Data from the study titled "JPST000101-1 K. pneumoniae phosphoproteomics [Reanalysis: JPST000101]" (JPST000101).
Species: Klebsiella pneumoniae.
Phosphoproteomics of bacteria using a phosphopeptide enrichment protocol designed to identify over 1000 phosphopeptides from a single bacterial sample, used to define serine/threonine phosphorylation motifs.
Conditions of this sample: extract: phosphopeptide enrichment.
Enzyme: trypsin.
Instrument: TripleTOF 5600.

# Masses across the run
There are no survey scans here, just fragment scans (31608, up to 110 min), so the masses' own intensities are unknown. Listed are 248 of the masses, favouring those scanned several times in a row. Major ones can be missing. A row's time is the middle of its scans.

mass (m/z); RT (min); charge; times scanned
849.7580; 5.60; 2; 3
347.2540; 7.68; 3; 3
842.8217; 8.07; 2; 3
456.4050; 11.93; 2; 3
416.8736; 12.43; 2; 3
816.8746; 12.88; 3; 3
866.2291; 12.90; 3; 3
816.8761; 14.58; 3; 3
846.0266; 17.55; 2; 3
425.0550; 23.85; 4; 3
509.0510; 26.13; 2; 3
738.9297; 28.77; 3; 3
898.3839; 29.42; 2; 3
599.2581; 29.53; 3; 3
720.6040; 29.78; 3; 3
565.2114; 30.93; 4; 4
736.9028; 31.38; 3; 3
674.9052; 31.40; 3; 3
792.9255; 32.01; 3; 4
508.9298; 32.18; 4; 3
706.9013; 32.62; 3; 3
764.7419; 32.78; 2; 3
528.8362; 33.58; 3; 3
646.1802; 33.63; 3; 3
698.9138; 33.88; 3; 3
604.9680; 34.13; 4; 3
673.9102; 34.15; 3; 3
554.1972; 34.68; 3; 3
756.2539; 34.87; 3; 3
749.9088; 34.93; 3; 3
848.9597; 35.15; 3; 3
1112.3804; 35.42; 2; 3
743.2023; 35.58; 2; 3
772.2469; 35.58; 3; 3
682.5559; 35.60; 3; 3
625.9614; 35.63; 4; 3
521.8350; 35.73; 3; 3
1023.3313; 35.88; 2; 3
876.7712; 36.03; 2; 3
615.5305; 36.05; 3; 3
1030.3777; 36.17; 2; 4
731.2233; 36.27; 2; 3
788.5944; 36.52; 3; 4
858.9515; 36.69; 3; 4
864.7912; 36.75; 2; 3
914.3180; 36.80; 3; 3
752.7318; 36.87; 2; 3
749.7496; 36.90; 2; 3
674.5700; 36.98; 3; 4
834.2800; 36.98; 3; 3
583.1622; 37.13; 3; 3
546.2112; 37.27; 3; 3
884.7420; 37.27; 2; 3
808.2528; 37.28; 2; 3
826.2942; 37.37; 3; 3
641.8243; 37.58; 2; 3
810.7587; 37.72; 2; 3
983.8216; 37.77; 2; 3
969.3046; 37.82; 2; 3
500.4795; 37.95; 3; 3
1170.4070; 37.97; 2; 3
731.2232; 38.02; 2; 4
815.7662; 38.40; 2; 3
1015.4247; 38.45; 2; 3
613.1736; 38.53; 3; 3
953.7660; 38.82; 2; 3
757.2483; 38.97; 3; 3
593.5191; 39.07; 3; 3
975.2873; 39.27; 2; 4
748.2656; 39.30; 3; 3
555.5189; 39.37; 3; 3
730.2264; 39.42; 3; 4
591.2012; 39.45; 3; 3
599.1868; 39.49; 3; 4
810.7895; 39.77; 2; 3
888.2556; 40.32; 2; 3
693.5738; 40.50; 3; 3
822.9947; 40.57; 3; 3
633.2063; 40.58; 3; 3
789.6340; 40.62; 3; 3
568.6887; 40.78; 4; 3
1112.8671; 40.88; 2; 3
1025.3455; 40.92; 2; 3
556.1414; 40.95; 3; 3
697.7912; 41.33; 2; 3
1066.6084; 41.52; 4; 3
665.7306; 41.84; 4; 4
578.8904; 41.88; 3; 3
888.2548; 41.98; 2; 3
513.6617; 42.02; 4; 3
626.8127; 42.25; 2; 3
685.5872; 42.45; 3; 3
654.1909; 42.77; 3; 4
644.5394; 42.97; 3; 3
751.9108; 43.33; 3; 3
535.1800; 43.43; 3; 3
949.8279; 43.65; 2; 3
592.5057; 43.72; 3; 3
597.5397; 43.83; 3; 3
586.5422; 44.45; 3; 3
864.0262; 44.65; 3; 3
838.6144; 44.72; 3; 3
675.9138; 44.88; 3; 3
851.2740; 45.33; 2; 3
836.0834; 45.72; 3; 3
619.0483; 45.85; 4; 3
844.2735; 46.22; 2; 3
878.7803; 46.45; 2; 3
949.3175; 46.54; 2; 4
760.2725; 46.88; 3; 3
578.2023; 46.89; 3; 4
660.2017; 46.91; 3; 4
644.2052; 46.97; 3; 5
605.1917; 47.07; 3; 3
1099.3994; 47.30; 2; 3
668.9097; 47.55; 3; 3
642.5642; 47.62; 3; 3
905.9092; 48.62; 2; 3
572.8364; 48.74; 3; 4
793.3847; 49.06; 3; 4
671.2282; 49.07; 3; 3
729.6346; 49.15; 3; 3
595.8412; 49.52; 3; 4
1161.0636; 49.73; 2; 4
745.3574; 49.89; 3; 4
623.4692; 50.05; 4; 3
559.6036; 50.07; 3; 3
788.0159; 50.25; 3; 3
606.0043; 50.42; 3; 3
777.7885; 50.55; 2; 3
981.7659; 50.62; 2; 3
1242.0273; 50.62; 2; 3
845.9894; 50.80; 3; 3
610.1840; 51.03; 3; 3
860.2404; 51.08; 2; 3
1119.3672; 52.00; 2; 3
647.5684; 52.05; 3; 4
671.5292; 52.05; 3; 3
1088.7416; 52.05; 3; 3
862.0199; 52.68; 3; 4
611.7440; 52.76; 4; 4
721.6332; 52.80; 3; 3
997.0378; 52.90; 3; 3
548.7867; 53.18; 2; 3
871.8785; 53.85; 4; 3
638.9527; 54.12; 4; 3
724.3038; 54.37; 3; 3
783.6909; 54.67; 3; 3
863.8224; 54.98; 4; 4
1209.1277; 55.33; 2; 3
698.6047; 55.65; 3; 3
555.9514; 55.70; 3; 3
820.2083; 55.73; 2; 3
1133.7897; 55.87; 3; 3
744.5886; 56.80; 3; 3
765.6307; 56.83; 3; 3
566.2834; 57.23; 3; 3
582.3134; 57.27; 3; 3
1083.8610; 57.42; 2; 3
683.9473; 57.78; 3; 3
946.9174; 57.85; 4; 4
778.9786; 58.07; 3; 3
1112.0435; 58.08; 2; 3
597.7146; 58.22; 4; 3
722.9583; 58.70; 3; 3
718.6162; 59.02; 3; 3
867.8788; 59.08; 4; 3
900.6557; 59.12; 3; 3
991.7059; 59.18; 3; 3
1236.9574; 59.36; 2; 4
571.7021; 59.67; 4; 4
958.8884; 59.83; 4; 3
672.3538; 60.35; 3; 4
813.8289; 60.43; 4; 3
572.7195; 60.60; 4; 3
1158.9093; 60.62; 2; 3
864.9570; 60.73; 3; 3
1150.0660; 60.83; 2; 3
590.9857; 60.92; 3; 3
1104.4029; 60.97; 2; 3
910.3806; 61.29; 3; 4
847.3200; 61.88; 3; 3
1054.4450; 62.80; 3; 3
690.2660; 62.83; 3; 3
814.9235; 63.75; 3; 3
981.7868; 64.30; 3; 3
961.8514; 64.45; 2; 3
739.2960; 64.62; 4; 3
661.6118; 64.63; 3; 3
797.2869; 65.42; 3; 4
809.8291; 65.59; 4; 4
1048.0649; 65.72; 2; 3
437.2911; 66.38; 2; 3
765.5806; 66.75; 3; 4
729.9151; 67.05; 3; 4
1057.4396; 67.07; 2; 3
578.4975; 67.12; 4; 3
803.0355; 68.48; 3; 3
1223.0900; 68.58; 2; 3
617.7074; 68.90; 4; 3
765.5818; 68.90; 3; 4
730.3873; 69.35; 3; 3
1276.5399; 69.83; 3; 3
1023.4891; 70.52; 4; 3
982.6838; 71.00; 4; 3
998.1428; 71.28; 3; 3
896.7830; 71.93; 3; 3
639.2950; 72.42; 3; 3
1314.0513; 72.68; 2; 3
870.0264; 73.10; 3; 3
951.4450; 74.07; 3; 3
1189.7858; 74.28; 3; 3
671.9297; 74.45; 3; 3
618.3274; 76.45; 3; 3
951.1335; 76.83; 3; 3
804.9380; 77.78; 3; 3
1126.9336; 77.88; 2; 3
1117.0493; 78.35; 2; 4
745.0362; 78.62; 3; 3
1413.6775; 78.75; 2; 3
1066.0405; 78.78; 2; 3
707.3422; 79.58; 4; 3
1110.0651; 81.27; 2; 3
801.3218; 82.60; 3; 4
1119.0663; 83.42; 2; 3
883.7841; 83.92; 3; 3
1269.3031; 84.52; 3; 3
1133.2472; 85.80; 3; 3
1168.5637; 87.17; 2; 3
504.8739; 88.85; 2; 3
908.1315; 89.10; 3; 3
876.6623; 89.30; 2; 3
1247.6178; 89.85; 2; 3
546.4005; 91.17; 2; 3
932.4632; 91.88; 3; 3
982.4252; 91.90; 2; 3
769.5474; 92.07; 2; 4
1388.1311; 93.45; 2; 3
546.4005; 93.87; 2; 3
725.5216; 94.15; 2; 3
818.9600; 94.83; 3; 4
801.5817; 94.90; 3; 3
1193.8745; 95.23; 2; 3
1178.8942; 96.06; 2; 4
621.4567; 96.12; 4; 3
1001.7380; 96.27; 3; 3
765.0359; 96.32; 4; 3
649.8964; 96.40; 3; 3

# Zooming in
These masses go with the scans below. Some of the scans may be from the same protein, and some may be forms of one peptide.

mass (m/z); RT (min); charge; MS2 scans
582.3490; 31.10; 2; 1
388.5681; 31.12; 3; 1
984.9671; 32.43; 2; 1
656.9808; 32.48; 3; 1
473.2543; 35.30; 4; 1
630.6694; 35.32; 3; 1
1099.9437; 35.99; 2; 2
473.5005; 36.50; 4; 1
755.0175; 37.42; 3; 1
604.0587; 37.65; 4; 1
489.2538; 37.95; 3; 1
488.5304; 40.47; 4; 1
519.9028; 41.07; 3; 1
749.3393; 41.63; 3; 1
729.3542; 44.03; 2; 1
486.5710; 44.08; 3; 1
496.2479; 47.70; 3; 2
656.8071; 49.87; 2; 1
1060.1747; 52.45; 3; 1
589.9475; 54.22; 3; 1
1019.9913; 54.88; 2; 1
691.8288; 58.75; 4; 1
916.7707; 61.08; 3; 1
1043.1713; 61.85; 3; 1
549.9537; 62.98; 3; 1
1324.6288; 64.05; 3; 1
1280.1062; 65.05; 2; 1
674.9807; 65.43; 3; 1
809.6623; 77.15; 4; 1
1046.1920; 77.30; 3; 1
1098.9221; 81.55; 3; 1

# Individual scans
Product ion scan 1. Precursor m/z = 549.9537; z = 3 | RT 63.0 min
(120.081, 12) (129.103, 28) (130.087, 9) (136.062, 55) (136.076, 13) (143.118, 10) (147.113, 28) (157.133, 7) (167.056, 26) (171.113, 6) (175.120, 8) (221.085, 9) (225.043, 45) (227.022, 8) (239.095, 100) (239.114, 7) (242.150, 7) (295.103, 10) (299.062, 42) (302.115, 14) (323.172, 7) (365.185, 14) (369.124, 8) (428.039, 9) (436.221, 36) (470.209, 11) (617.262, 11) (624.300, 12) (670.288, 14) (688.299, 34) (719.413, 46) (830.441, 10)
Explained peaks:
- y1+, 147.113
- y3+, 365.185
- y4+, 436.221
- y7+, 719.413
- b3+, 302.115
- b6+, 617.262
- b7+, 688.299
- y1-H2O+, 129.103
- y1-NH3+, 130.087
- y8-NH3+, 830.441
- b5-H2O+, 470.209
- b7-CH4SO+, 624.300
- b7-H2O+, 670.288
Peptide: PGM(ox)SVEAIQGIIASMK
Posterior probability: 0.85
From: Pole-localizer protein TmaR (tmaR, A6TBB2)

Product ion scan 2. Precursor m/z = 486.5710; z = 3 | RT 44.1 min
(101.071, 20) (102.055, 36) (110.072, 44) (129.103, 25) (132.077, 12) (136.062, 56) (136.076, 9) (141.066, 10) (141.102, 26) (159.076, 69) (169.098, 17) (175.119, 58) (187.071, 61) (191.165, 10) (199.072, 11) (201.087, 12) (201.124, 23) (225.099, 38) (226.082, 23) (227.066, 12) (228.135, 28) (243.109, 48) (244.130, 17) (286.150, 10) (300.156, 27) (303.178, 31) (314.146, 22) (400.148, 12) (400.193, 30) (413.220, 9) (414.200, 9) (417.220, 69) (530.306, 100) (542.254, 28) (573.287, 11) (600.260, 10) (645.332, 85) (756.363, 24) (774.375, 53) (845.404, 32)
Explained peaks:
- y1+, 175.119
- y2+, 303.178
- y3+, 417.220
- y4+, 530.306
- y5+, 645.332
- y6+, 774.375
- b2+, 187.071
- b3+, 300.156
- b4+, 414.200
- b5+, 542.254
- y2-NH3+, 286.150
- y3-NH3+, 400.193
- y6-H2O+, 756.363
- a2+, 159.076
- int. AE, 201.087
- int. LN, 228.135
- int. NQ, 243.109
- int. NQA, 314.146
- immonium Q, 101.071
- immonium E, 102.055
Peptide: DALNQAAEDLNQR
Posterior probability: 0.99
From: Cell division protein ZapA (zapA, A6TDS2)

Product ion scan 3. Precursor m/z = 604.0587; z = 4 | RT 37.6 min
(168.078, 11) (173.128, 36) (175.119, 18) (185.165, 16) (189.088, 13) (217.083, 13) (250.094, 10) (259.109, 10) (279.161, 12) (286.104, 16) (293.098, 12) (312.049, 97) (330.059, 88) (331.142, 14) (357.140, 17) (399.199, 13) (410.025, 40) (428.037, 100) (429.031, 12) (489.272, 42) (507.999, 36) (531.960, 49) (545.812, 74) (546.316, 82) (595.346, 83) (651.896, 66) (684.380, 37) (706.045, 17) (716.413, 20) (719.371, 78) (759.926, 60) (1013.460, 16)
Explained peaks:
- y1+, 175.119
- y6+, 684.380
- y8++, 489.272
- y9++, 545.812
- y10++, 595.346
- y11++, 651.896
- y12++, 716.413
- y13++, 759.926
- b7-H3PO4++, 399.199
- b9-H3PO4+, 1013.460
- a2+, 173.128
- y9++ isotope, 546.316
Peptide: SIS(ph)RNQESELVIHRPNGQIR
Posterior probability: 0.50
Competing matches: S(ph)ISRNQESELVIHRPNGQIR, 0.40
The fragments leave the site open.
From: DUF2188 domain-containing protein (FME62_29315, A0A9Q7GC39)

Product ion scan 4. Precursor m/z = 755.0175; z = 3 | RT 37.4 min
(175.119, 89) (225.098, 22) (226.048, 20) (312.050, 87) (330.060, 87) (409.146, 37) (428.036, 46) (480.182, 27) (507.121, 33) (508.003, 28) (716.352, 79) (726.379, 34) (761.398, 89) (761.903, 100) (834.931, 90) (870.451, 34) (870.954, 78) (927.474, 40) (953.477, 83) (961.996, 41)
Explained peaks:
- y1+, 175.119
- y9+, 953.477
- y14++, 761.398
- y15++, 834.931
- y16++, 870.451
- y18++, 927.474
- b2-H2O+, 225.098
- b5-NH3+, 507.121
- y14++ isotope, 761.903
Peptide: QNS(ph)GGAFANINRPVSGATHER
Posterior probability: 0.90
From: Glutathione-dependent disulfide-bond oxidoreductase (yghU, A0A332HI65)

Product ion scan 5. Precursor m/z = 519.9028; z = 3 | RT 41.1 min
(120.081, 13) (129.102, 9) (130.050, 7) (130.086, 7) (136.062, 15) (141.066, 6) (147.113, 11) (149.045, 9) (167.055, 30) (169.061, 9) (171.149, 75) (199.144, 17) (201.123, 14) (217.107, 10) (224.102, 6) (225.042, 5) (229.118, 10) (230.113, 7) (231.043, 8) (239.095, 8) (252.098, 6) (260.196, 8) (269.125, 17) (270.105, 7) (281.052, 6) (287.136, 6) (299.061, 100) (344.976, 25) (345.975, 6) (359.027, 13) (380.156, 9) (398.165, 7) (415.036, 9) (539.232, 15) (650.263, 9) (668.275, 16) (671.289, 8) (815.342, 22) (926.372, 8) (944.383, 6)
Explained peaks:
- y1+, 147.113
- y2+, 260.196
- y3+, 668.275
- y5+, 944.383
- b2+, 199.144
- y1-H2O+, 129.102
- y1-NH3+, 130.086
- y3-H2O+, 650.263
- y5-H2O+, 926.372
- a2+, 171.149
- int. GTQ-H2O, 269.125
- int. GTQ, 287.136
- immonium F, 120.081
Peptide: VVEGTQFEC(gsh)LK
Posterior probability: 0.85
From: Large ribosomal subunit protein uL10 (rplJ, A6TGN8)

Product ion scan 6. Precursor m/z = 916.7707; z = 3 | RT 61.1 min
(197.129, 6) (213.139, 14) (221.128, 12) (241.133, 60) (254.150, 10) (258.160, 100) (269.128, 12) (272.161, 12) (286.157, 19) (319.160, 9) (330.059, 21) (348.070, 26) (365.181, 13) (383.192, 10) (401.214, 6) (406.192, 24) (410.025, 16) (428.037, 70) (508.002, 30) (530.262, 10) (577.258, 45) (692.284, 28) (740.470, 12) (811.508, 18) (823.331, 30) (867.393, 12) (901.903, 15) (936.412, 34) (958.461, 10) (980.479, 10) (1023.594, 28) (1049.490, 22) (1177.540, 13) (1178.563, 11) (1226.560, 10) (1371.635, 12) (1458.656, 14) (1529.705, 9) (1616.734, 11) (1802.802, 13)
Explained peaks:
- y3+, 319.160
- y4+, 406.192
- y6+, 577.258
- y7+, 692.284
- y8+, 823.331
- y9+, 936.412
- y10+, 1049.490
- y11+, 1177.540
- y13+, 1371.635
- y14+, 1458.656
- y15+, 1529.705
- y16+, 1616.734
- y18+, 1802.802
- y18++, 901.903
- y19++, 958.461
- b2+, 286.157
- a2+, 258.160
- int. GLT-H2O, 254.150
- int. GLT, 272.161
Peptide: WVEGLTFIGESASGHQILMDGNSGDK
Posterior probability: 0.99
From: OsmC family protein (yhfA, A6TEZ5)

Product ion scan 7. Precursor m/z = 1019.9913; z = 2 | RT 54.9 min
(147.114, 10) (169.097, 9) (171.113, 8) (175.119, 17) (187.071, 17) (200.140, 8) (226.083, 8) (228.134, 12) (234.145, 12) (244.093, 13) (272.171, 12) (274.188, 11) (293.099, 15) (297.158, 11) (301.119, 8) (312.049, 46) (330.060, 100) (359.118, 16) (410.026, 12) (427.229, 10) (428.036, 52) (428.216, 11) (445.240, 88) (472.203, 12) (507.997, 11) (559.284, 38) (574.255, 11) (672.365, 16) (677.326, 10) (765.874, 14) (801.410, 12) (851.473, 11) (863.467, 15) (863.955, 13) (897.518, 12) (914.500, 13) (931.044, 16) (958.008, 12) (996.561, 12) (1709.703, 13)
Explained peaks:
- y1+, 147.114
- y2+, 234.145
- y4+, 445.240
- y5+, 559.284
- y6+, 672.365
- y7+, 801.410
- y8+, 914.500
- b2+, 171.113
- b5+, 472.203
- y4-H2O+, 427.229
- y4-NH3+, 428.216
- int. GEG-H2O, 226.083
- int. GEG, 244.093
- int. GEGD, 359.118
Peptide: IGEGDQFSSGFIEINPNSK
Posterior probability: 0.99
From: Glutathione-dependent disulfide-bond oxidoreductase (yghU, A0A332HI65)

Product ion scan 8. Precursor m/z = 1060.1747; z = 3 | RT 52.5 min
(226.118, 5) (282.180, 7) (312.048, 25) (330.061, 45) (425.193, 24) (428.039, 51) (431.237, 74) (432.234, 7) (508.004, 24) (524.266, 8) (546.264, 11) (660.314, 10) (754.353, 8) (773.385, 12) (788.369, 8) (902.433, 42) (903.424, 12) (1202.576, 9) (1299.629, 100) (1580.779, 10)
Explained peaks:
- y4+, 431.237
- y5+, 546.264
- y6+, 660.314
- y7+, 773.385
- y11+, 1202.576
- y12+, 1299.629
- y15+, 1580.779
- b3+, 425.193
- b4+, 524.266
- b6+, 788.369
- b8+, 902.433
- int. QP, 226.118
- int. PAL, 282.180
Peptide: TWHVTYGGYTSDTQPALPSNVELNN(deam)GAQR as its M+1 isotope
Posterior probability: 0.75
From: Outer-membrane lipoprotein LolB (lolB, A6TAP1), if the peptide is right

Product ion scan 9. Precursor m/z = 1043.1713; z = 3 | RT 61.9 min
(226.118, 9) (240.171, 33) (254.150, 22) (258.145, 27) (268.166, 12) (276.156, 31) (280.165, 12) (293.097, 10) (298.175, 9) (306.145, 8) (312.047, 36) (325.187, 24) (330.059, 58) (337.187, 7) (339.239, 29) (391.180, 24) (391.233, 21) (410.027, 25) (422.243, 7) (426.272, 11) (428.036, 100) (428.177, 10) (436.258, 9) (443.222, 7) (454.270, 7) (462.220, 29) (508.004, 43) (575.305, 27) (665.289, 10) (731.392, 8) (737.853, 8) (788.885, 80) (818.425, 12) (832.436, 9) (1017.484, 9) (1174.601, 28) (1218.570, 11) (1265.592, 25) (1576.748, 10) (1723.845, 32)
Explained peaks: nothing assigned
Peptide: unknown

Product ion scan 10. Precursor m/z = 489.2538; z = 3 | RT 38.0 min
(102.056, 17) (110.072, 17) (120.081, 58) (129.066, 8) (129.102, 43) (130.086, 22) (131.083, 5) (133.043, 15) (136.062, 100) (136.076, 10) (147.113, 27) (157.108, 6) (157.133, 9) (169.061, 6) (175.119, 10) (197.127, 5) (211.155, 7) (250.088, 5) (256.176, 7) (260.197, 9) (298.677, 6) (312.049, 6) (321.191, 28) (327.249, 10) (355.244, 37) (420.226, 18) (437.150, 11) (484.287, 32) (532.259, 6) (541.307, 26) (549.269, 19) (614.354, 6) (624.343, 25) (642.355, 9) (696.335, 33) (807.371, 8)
Explained peaks:
- y1+, 147.113
- y2+, 260.197
- y3+, 420.226
- y4+, 549.269
- y5+, 696.335
- b2+, 256.176
- b3+, 355.244
- b4+, 484.287
- b5+, 541.307
- b6+, 642.355
- y1-H2O+, 129.102
- y1-NH3+, 130.086
- y6-NH3+, 807.371
- b6-H2O+, 624.343
- a3+, 327.249
- int. FEC(cam), 437.150
- immonium E, 102.056
- immonium C(cam), 133.043
Peptide: RVVEGTQFEC(cam)LK
Posterior probability: 0.99
From: Large ribosomal subunit protein uL10 (rplJ, A6TGN8)

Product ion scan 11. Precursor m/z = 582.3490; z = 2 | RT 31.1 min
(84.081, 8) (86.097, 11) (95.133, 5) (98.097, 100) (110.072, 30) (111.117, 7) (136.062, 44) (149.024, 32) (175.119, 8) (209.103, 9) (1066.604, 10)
Explained peaks:
- y1+, 175.119
- b2+, 209.103
- immonium L/I, 86.097
- immonium H, 110.072
Peptide: HALSILPSVAR
Posterior probability: 0.60
From: Uncharacterized protein (JMZ77_26500, A0AAX1L4X9), if the peptide is right

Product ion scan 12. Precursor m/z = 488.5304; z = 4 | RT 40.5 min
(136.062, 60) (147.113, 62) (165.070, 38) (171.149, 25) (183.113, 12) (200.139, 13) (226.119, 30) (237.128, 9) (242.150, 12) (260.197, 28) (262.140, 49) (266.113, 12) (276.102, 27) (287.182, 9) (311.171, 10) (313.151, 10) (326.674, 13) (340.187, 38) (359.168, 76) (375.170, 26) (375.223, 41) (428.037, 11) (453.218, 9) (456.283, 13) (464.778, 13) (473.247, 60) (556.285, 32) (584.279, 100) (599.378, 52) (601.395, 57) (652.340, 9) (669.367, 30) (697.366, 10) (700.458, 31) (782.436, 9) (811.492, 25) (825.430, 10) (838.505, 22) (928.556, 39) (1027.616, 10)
Explained peaks:
- y1+, 147.113
- y2+, 260.197
- y5+, 599.378
- y8+, 928.556
- y8++, 464.778
- y9+, 1027.616
- b3+, 359.168
- b5+, 584.279
- b6+, 697.366
- b7+, 825.430
- a5+, 556.285
- a6+, 669.367
- int. PLE, 340.187
Peptide: SRDPQLQVVSNKPLEIK
Posterior probability: 0.99
From: Inner membrane lipoprotein DcrB (dcrB, A0A923EPS7)

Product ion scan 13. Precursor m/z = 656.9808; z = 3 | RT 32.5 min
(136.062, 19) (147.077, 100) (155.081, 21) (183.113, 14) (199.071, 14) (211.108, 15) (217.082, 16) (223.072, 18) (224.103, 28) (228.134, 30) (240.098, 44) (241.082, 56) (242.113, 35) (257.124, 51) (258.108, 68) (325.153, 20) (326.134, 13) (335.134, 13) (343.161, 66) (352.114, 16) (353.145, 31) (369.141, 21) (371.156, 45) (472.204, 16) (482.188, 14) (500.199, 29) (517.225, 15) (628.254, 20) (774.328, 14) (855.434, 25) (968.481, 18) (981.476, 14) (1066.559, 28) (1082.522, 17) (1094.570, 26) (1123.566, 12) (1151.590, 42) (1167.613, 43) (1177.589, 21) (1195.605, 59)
Explained peaks:
- y1+, 147.077
- y7+, 774.328
- b2+, 228.134
- b3+, 343.161
- b7+, 855.434
- b10+, 1094.570
- b11+, 1195.605
- y2-H2O+, 257.124
- y2-NH3+, 258.108
- b2-NH3+, 211.108
- b3-H2O+, 325.153
- b3-NH3+, 326.134
- b11-H2O+, 1177.589
- a10+, 1066.559
- a11+, 1167.613
- int. PGS-H2O, 224.103
- int. PGS, 242.113
- int. PGSE, 371.156
- int. NDLE, 472.204
- int. PGSEE, 500.199
- int. PGSEEQ, 628.254
Peptide: LNDLENRPAATPGSEEQQ
Posterior probability: 0.90
From: Ubiquinone biosynthesis accessory factor UbiK (yqiC, A0A378FWK4)

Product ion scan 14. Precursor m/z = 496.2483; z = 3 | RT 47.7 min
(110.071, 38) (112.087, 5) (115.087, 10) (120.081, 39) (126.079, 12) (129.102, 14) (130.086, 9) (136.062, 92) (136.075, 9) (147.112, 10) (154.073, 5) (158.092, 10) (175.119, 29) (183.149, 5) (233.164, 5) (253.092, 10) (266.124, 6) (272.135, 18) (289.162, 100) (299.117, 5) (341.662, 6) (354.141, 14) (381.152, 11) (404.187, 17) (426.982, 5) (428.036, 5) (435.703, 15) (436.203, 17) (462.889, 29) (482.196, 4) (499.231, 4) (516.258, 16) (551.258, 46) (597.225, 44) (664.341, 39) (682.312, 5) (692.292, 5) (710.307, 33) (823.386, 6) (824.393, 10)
Explained peaks:
- y1+, 175.119
- y2+, 289.162
- y3+, 404.187
- y4+, 551.258
- y5+, 664.341
- b3+, 354.141
- b4+, 482.196
- b5+, 597.225
- b5++, 299.117
- b6+, 710.307
- b7+, 823.386
- y1-NH3+, 158.092
- y2-NH3+, 272.135
- b6-H2O+, 692.292
- a6+, 682.312
- int. DH, 253.092
- int. HQ, 266.124
- int. DHQ, 381.152
- immonium H, 110.071
- immonium R-NH3, 112.087
- immonium F, 120.081
Peptide: TDHQDLIIFDNR
Posterior probability: 0.99
From: Polyamine aminopropyltransferase (speE, A6T4R6)

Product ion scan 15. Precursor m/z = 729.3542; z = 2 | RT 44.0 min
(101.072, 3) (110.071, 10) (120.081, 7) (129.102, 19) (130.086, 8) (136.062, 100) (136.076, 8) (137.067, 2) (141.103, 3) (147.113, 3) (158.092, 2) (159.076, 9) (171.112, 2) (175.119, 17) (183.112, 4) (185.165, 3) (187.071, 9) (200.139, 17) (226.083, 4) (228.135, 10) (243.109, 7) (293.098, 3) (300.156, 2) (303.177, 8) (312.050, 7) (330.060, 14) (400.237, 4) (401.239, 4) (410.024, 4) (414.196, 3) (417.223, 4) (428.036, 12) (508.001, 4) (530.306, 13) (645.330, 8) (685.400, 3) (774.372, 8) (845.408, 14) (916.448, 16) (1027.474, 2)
Same neutral mass as scan 2, in a different charge state and at about the same time. The peaks in common include scan 2's b3+, b4+, y1+, y2+, y3+, y4+, y5+ and y6+.
Explained peaks:
- y1+, 175.119
- y2+, 303.177
- y3+, 417.223
- y4+, 530.306
- y5+, 645.330
- y6+, 774.372
- y7+, 845.408
- y8+, 916.448
- b2+, 187.071
- b3+, 300.156
- b4+, 414.196
- y1-NH3+, 158.092
- y9-NH3+, 1027.474
- a2+, 159.076
- immonium Q, 101.072
Peptide: DALNQAAEDLNQR
Posterior probability: 0.99
From: Cell division protein ZapA (zapA, A6TDS2)

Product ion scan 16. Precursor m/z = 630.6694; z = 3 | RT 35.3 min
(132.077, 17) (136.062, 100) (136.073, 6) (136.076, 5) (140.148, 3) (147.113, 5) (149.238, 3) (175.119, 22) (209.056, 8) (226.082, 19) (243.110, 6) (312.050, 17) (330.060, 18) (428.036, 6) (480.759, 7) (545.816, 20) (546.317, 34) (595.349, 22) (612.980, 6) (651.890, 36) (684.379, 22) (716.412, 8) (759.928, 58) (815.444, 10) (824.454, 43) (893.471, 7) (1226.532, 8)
Explained peaks:
- y1+, 175.119
- y6+, 684.379
- y9++, 545.816
- y10++, 595.349
- y11++, 651.890
- y12++, 716.412
- y13++, 759.928
- y14++, 824.454
- b2+, 243.110
- y8-NH3++, 480.759
- y14-H2O++, 815.444
- b2-NH3+, 226.082
Peptide: NQESELVIHRPNGQIR
Posterior probability: 0.99
From: DUF2188 domain-containing protein (FME62_29315, A0A9Q7GC39)

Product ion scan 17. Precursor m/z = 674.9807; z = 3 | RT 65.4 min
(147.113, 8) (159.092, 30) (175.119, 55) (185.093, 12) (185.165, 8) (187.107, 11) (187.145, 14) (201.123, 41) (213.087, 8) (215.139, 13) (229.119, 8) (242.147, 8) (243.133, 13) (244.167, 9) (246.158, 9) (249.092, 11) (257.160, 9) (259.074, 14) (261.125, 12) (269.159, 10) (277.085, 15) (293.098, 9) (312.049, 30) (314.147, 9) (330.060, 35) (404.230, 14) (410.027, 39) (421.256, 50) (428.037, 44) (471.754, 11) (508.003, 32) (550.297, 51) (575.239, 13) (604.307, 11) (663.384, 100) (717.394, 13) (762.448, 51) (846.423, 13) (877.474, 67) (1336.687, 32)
Explained peaks:
- y1+, 175.119
- y3+, 421.256
- y4+, 550.297
- y5+, 663.384
- y6+, 762.448
- y7+, 877.474
- y11+, 1336.687
- b2+, 277.085
- y2-NH3+, 257.160
- y3-NH3+, 404.230
- b2-CH4SO+, 213.087
- b2-H2O+, 259.074
- a2+, 249.092
- int. PS, 185.093
- int. LE-CO, 215.139
- int. LE, 243.133
Peptide: M(ox)ET(ph)TKPSFQDVLEFVR
Posterior probability: 0.55
Competing matches: M(ox)ETT(ph)KPSFQDVLEFVR, 0.35; M(ox)ETTKPS(ph)FQDVLEFVR, 0.10
The fragments leave the site open.
From: Pole-localizer protein TmaR (tmaR, A6TBB2)

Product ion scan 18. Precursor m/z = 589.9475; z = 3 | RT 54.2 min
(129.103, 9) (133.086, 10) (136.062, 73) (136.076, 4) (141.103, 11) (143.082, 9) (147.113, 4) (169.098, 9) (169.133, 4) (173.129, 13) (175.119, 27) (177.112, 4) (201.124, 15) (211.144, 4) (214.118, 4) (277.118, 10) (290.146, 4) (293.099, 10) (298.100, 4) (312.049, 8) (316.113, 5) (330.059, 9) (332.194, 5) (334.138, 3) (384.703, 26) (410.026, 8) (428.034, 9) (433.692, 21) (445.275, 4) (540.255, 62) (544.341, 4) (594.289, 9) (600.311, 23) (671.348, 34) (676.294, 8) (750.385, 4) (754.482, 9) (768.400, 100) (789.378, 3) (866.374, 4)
Explained peaks:
- y1+, 175.119
- y2+, 290.146
- y7+, 866.374
- y7++, 433.692
- b2+, 143.082
- b3+, 214.118
- b7+, 676.294
- b8+, 789.378
- y5-H3PO4+, 600.311
- y6-H3PO4+, 671.348
- y7-H3PO4+, 768.400
- y7-H3PO4++, 384.703
- int. PA-CO, 141.103
- int. PA, 169.098
- int. IP, 211.144
- int. FE, 277.118
- int. EGE, 316.113
- int. FEG, 334.138
Peptide: AAAFEGELIPAS(ph)QIDR
Posterior probability: 0.99
From: Large ribosomal subunit protein uL10 (rplJ, A6TGN8)

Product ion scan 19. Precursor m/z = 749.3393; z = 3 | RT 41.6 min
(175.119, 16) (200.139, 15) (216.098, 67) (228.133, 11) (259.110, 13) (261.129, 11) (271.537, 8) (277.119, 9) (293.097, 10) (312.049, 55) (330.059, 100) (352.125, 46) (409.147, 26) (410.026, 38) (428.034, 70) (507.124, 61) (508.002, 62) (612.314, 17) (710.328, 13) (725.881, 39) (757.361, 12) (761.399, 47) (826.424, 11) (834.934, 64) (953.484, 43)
Compared with scan 4, this peptide measures about 17.03 Da lighter. Shared peaks include scan 4's y1+, y9+, y14++ and y15++.
Explained peaks:
- y1+, 175.119
- y7+, 757.361
- y9+, 953.484
- y11++, 612.314
- y13++, 725.881
- y14++, 761.399
- y15++, 834.934
- b5+, 507.124
- y15-NH3++, 826.424
- b4-H3PO4+, 352.125
- b5-H3PO4+, 409.147
- int. NI-CO, 200.139
- int. SGA, 216.098
- int. NI, 228.133
Peptide: (pyro)-QNS(ph)GGAFANINRPVSGATHER
Posterior probability: 0.90
From: Glutathione-dependent disulfide-bond oxidoreductase (yghU, A0A332HI65)

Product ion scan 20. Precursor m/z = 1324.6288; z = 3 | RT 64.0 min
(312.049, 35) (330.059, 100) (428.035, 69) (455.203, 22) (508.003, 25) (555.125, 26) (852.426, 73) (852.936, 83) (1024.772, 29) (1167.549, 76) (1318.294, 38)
Explained peaks:
- y9+, 1167.549
- b15++, 852.426
Peptide: YRENRPGYPAIAISDVSHLSC(cam)VSNDFGYEYVFSR as its M+3 isotope
Posterior probability: 0.50
Competing matches: YRENRPGYPAIAISDVSHLSC(cam)VSN(deam)DFGYEYVFSR as its M+2 isotope, 0.05
Either deamidation, or the instrument picked a heavier isotope.
From: Phosphoheptose isomerase (gmhA, A6T518), if the peptide is right

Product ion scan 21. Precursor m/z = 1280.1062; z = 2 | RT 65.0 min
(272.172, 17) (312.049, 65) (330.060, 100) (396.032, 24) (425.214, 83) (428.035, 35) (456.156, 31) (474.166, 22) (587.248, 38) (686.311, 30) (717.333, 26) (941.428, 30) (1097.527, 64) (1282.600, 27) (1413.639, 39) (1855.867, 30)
Explained peaks:
- y3+, 425.214
- y9+, 941.428
- y11+, 1097.527
- y13+, 1282.600
- y14+, 1413.639
- y18+, 1855.867
- b5-H2O+, 474.166
- b6-H2O+, 587.248
- b7-H2O+, 686.311
Peptide: EM(ox)GTGLVVTELMGQGVSGVTGDYSR
Posterior probability: 0.90
From: Metalloprotease PmbA (pmbA, A0AAW8AD62)

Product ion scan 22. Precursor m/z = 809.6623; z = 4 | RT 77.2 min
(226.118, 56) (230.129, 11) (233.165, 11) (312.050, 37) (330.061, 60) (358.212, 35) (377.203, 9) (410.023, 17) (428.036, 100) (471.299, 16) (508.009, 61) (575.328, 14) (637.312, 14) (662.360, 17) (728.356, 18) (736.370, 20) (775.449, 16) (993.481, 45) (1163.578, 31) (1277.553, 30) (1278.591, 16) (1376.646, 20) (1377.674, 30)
Explained peaks:
- y6+, 728.356
- y11+, 1376.646
- b5+, 637.312
- b6+, 736.370
- b8+, 993.481
- b10+, 1163.578
- a2+, 230.129
- int. PLF, 358.212
- int. PLFI, 471.299
Peptide: AWIEHVQEVAPQPLFIVAEYWSHEVEK as its M+1 isotope
Posterior probability: 0.60
From: Alpha-amylase (KPZU09_01230, A0A919HPV1), if the peptide is right

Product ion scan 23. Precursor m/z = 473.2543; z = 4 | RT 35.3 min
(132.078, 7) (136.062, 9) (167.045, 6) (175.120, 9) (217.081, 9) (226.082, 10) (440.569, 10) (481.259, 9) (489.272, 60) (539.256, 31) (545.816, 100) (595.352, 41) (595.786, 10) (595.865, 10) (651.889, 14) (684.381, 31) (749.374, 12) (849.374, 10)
Same neutral mass as scan 16, at another charge and at about the same time. The peaks in common include scan 16's y1+, y6+, y9++, y10++ and y11++.
Explained peaks:
- y1+, 175.120
- y6+, 684.381
- y8++, 489.272
- y9++, 545.816
- y10++, 595.352
- y11++, 651.889
- b2-NH3+, 226.082
- int. ES, 217.081
Peptide: NQESELVIHRPNGQIR
Posterior probability: 0.90
From: DUF2188 domain-containing protein (FME62_29315, A0A9Q7GC39)

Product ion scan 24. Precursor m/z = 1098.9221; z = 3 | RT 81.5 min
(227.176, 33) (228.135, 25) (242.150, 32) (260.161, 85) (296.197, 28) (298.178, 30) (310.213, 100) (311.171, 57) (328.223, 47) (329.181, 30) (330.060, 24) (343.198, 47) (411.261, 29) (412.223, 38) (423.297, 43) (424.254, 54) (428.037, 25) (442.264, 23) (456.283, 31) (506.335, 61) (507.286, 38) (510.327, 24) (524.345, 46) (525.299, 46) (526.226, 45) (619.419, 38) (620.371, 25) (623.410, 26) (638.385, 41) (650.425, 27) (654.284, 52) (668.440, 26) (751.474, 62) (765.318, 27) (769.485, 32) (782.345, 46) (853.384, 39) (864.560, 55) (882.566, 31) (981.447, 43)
Explained peaks:
- y2+, 260.161
- b2+, 227.176
- b3+, 328.223
- b6+, 668.440
- b7+, 769.485
- b8+, 882.566
- y2-H2O+, 242.150
- y3-H2O+, 343.198
- y4-H2O+, 456.283
- b3-H2O+, 310.213
- b4-H2O+, 423.297
- b6-H2O+, 650.425
- b7-H2O+, 751.474
- b8-H2O+, 864.560
- int. QVT-H2O, 311.171
- int. QVT, 329.181
- int. VTLP, 411.261
- int. TLQV, 442.264
- int. PADNQ, 526.226
- int. PADNQQ, 654.284
Peptide: LLTLQVTLPADNQQQAQTEAESIINTLTIQ
Posterior probability: 0.60
From: Inner membrane lipoprotein DcrB (dcrB, A0A923EPS7), if the peptide is right

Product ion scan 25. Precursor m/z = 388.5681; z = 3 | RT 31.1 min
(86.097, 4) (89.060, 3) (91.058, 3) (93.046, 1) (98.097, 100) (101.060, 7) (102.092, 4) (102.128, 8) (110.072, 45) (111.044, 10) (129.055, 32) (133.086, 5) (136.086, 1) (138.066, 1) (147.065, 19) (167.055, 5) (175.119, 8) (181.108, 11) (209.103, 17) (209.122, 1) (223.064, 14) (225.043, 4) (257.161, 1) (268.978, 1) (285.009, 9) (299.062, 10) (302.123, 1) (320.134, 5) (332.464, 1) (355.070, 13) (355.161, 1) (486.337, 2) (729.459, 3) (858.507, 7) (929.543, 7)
Explained peaks: nothing assigned
Peptide: no confident match

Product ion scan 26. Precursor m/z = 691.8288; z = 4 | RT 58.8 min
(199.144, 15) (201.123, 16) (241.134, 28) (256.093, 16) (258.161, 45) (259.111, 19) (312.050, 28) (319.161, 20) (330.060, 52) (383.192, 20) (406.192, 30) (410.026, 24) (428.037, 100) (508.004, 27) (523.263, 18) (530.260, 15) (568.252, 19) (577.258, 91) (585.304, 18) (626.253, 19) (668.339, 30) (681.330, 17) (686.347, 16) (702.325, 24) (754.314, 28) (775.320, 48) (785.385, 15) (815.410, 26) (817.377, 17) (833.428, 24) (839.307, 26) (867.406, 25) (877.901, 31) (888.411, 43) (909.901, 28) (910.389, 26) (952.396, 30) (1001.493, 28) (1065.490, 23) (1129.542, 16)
Relative to scan 6, this peptide measures about 16.00 Da heavier. The peaks in common include scan 6's y3+, y4+ and y6+. Shifted by that mass, divided by the ion's charge: scan 6's y9+ to 952.396, y10+ to 1065.490, y18++ to 909.901.
Explained peaks:
- y3+, 319.161
- y4+, 406.192
- y6+, 577.258
- y8+, 839.307
- y9+, 952.396
- y10+, 1065.490
- y18++, 909.901
- b5+, 585.304
- b6+, 686.347
- b7+, 833.428
- y8-CH4SO+, 775.320
- y9-CH4SO+, 888.411
- y10-CH4SO+, 1001.493
- y11-CH4SO+, 1129.542
- y18-CH4SO++, 877.901
- b6-H2O+, 668.339
- b7-H2O+, 815.410
- a2+, 258.161
Peptide: WVEGLTFIGESASGHQILM(ox)DGNSGDK
Posterior probability: 0.90
From: OsmC family protein (yhfA, A6TEZ5)

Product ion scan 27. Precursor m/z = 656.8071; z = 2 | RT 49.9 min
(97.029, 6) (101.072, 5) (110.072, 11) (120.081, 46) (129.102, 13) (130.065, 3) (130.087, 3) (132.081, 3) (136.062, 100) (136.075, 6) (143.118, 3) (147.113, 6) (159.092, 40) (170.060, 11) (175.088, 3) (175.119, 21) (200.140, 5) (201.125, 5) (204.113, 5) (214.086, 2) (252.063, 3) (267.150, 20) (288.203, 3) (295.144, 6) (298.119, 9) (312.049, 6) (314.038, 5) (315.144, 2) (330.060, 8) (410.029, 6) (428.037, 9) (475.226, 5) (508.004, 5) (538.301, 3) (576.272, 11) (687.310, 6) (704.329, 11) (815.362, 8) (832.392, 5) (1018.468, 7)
Explained peaks:
- y1+, 175.119
- y4+, 475.226
- y5+, 576.272
- y6+, 704.329
- y7+, 832.392
- y8+, 1018.468
- b2+, 295.144
- y6-NH3+, 687.310
- y7-NH3+, 815.362
- a2+, 267.150
- int. WQ, 315.144
- immonium Q, 101.072
- immonium F, 120.081
- immonium W, 159.092
Peptide: FFWQQTGQDR
Posterior probability: 0.99
From: Outer-membrane lipoprotein LolB (lolB, A6TAP1)

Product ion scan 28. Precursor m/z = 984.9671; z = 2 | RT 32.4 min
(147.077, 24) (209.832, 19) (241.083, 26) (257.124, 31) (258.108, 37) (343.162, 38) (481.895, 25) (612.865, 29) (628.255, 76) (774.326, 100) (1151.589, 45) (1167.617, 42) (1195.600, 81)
The same neutral mass as scan 13, at another charge and at about the same time. Shared peaks include scan 13's b3+, b11+, y1+ and y7+.
Explained peaks:
- y1+, 147.077
- y7+, 774.326
- b3+, 343.162
- b11+, 1195.600
- y2-H2O+, 257.124
- y2-NH3+, 258.108
- a11+, 1167.617
- int. PGSEEQ, 628.255
Peptide: LNDLENRPAATPGSEEQQ
Posterior probability: 0.60
From: Ubiquinone biosynthesis accessory factor UbiK (yqiC, A0A378FWK4), if the peptide is right

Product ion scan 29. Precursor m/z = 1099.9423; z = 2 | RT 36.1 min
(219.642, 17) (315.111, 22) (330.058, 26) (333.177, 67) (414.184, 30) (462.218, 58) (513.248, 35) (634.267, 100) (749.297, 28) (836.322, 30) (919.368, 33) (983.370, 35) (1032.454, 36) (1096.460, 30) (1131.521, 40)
Explained peaks:
- y3+, 333.177
- y4+, 462.218
- y6+, 634.267
- y7+, 749.297
- y8+, 836.322
- y9+, 983.370
- y10+, 1096.460
- y9-CH4SO+, 919.368
- y10-CH4SO+, 1032.454
- y11-CH4SO+, 1131.521
- int. PGC(cam), 315.111
- int. PGC(cam)V, 414.184
- int. PGC(cam)VV, 513.248
Peptide: SGTDDDPGC(cam)VVIM(ox)SN(deam)GDEGEK
Posterior probability: 0.90
From: Alpha-amylase (KPZU09_01230, A0A919HPV1)

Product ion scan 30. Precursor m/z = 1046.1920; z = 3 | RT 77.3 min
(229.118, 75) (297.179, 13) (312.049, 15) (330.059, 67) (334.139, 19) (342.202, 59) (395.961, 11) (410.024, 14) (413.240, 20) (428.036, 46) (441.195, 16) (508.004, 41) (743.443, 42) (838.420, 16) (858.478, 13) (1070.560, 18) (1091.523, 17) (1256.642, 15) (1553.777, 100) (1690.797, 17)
Explained peaks:
- y7+, 743.443
- y8+, 858.478
- y10+, 1070.560
- y12+, 1256.642
- y15+, 1553.777
- b2+, 229.118
- b3+, 342.202
- b4+, 413.240
- int. AFD, 334.139
- int. PDLD, 441.195
Peptide: DLLAFDAPDLDLFHPAEVSPDDAIELAAR
Posterior probability: 0.90
From: Metalloprotease PmbA (pmbA, A0AAW8AD62)

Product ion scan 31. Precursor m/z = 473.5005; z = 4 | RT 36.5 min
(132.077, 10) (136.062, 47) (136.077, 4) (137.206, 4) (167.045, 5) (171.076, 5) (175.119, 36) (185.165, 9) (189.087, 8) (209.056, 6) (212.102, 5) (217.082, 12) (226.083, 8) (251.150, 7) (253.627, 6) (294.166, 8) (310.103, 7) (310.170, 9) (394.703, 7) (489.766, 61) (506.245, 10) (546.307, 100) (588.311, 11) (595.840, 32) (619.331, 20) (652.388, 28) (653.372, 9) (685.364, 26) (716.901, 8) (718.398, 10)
Compared with scan 23, the neutral mass is about 0.98 Da heavier. Recurring here: that scan's y1+. Moved by the same mass, divided by the ion's charge: that scan's y6+ to 685.364, y8++ to 489.766, y9++ to 546.307, y10++ to 595.840, y11++ to 652.388.
Explained peaks:
- y1+, 175.119
- y5+, 588.311
- y6+, 685.364
- y8++, 489.766
- y9++, 546.307
- y10++, 595.840
- y11++, 652.388
- y12++, 716.901
- b2-NH3+, 226.083
- int. ES-CO, 189.087
- int. ES, 217.082
- int. IH, 251.150
- int. HR, 294.166
- int. HRPN(deam), 506.245
Peptide: NQESELVIHRPN(deam)GQIR
Posterior probability: 0.85
Competing matches: NQESELVIHRPNGQ(deam)IR, 0.05
The fragments leave the site open.
From: DUF2188 domain-containing protein (FME62_29315, A0A9Q7GC39)

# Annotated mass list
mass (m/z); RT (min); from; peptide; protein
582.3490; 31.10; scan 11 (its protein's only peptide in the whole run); HALSILPSVAR (uncertain); Uncharacterized protein (A0AAX1L4X9), if the peptide is right (rests on one peptide)
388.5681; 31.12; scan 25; unassigned; -
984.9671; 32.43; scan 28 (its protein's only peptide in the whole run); LNDLENRPAATPGSEEQQ (uncertain); yqiC, if the peptide is right (rests on one peptide)
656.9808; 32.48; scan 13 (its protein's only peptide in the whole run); LNDLENRPAATPGSEEQQ; yqiC (rests on one peptide)
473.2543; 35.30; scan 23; NQESELVIHRPNGQIR; DUF2188 domain-containing protein (A0A9Q7GC39)
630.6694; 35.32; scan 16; NQESELVIHRPNGQIR; DUF2188 domain-containing protein (A0A9Q7GC39)
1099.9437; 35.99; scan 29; SGTDDDPGC(cam)VVIM(ox)SN(deam)GDEGEK; Alpha-amylase (A0A919HPV1)
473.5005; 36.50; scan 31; NQESELVIHRPN(deam)GQIR (site uncertain); DUF2188 domain-containing protein (A0A9Q7GC39)
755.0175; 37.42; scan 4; QNS(ph)GGAFANINRPVSGATHER; yghU
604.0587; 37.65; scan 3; SIS(ph)RNQESELVIHRPNGQIR (site uncertain); DUF2188 domain-containing protein (A0A9Q7GC39)
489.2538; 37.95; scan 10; RVVEGTQFEC(cam)LK; rplJ
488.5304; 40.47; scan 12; SRDPQLQVVSNKPLEIK; dcrB
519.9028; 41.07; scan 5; VVEGTQFEC(gsh)LK; rplJ
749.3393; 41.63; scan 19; (pyro)-QNS(ph)GGAFANINRPVSGATHER; yghU
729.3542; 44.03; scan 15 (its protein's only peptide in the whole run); DALNQAAEDLNQR; zapA (rests on one peptide)
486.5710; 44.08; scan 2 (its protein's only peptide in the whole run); DALNQAAEDLNQR; zapA (rests on one peptide)
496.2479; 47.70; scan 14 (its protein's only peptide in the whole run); TDHQDLIIFDNR; speE (rests on one peptide)
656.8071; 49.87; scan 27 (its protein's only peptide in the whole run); FFWQQTGQDR; lolB (rests on one peptide)
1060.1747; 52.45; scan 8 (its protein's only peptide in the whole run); TWHVTYGGYTSDTQPALPSNVELNN(deam)GAQR as its M+1 isotope (uncertain); lolB, if the peptide is right (rests on one peptide)
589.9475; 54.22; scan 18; AAAFEGELIPAS(ph)QIDR; rplJ
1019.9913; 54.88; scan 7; IGEGDQFSSGFIEINPNSK; yghU
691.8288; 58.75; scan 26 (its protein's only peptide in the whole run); WVEGLTFIGESASGHQILM(ox)DGNSGDK; yhfA (rests on one peptide)
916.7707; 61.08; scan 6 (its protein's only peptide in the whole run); WVEGLTFIGESASGHQILMDGNSGDK; yhfA (rests on one peptide)
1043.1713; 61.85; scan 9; unassigned; -
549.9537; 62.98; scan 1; PGM(ox)SVEAIQGIIASMK; tmaR
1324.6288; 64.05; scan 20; YRENRPGYPAIAISDVSHLSC(cam)VSNDFGYEYVFSR as its M+3 isotope (uncertain); gmhA, if the peptide is right
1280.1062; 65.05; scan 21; EM(ox)GTGLVVTELMGQGVSGVTGDYSR; pmbA
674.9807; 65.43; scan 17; M(ox)ET(ph)TKPSFQDVLEFVR (site uncertain); tmaR
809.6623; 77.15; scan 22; AWIEHVQEVAPQPLFIVAEYWSHEVEK as its M+1 isotope (uncertain); Alpha-amylase (A0A919HPV1), if the peptide is right
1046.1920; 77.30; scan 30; DLLAFDAPDLDLFHPAEVSPDDAIELAAR; pmbA
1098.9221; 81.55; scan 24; LLTLQVTLPADNQQQAQTEAESIINTLTIQ (uncertain); dcrB, if the peptide is right

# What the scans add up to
- Scans 1 and 17: 2 peptides of Pole-localizer protein TmaR (tmaR, A6TBB2). These scans cover residues 1-16 and 54-69 of its 107 residues.
- Scans 3, 16, 23 and 31: 2 peptides of DUF2188 domain-containing protein (FME62_29315, A0A9Q7GC39). These scans cover residues 40-59 of its 73 residues.
- Scans 4, 7 and 19: 2 peptides of Glutathione-dependent disulfide-bond oxidoreductase (yghU, A0A332HI65). These scans cover residues 16-36 and 82-100 of its 288 residues.
- Scans 5, 10 and 18: 3 peptides of Large ribosomal subunit protein uL10 (rplJ, A6TGN8). These scans cover residues 62-73 and 110-125 of its 165 residues.
- Scans 21 and 30: 2 peptides of Metalloprotease PmbA (pmbA, A0AAW8AD62). These scans cover residues 115-143 and 366-390 of its 450 residues.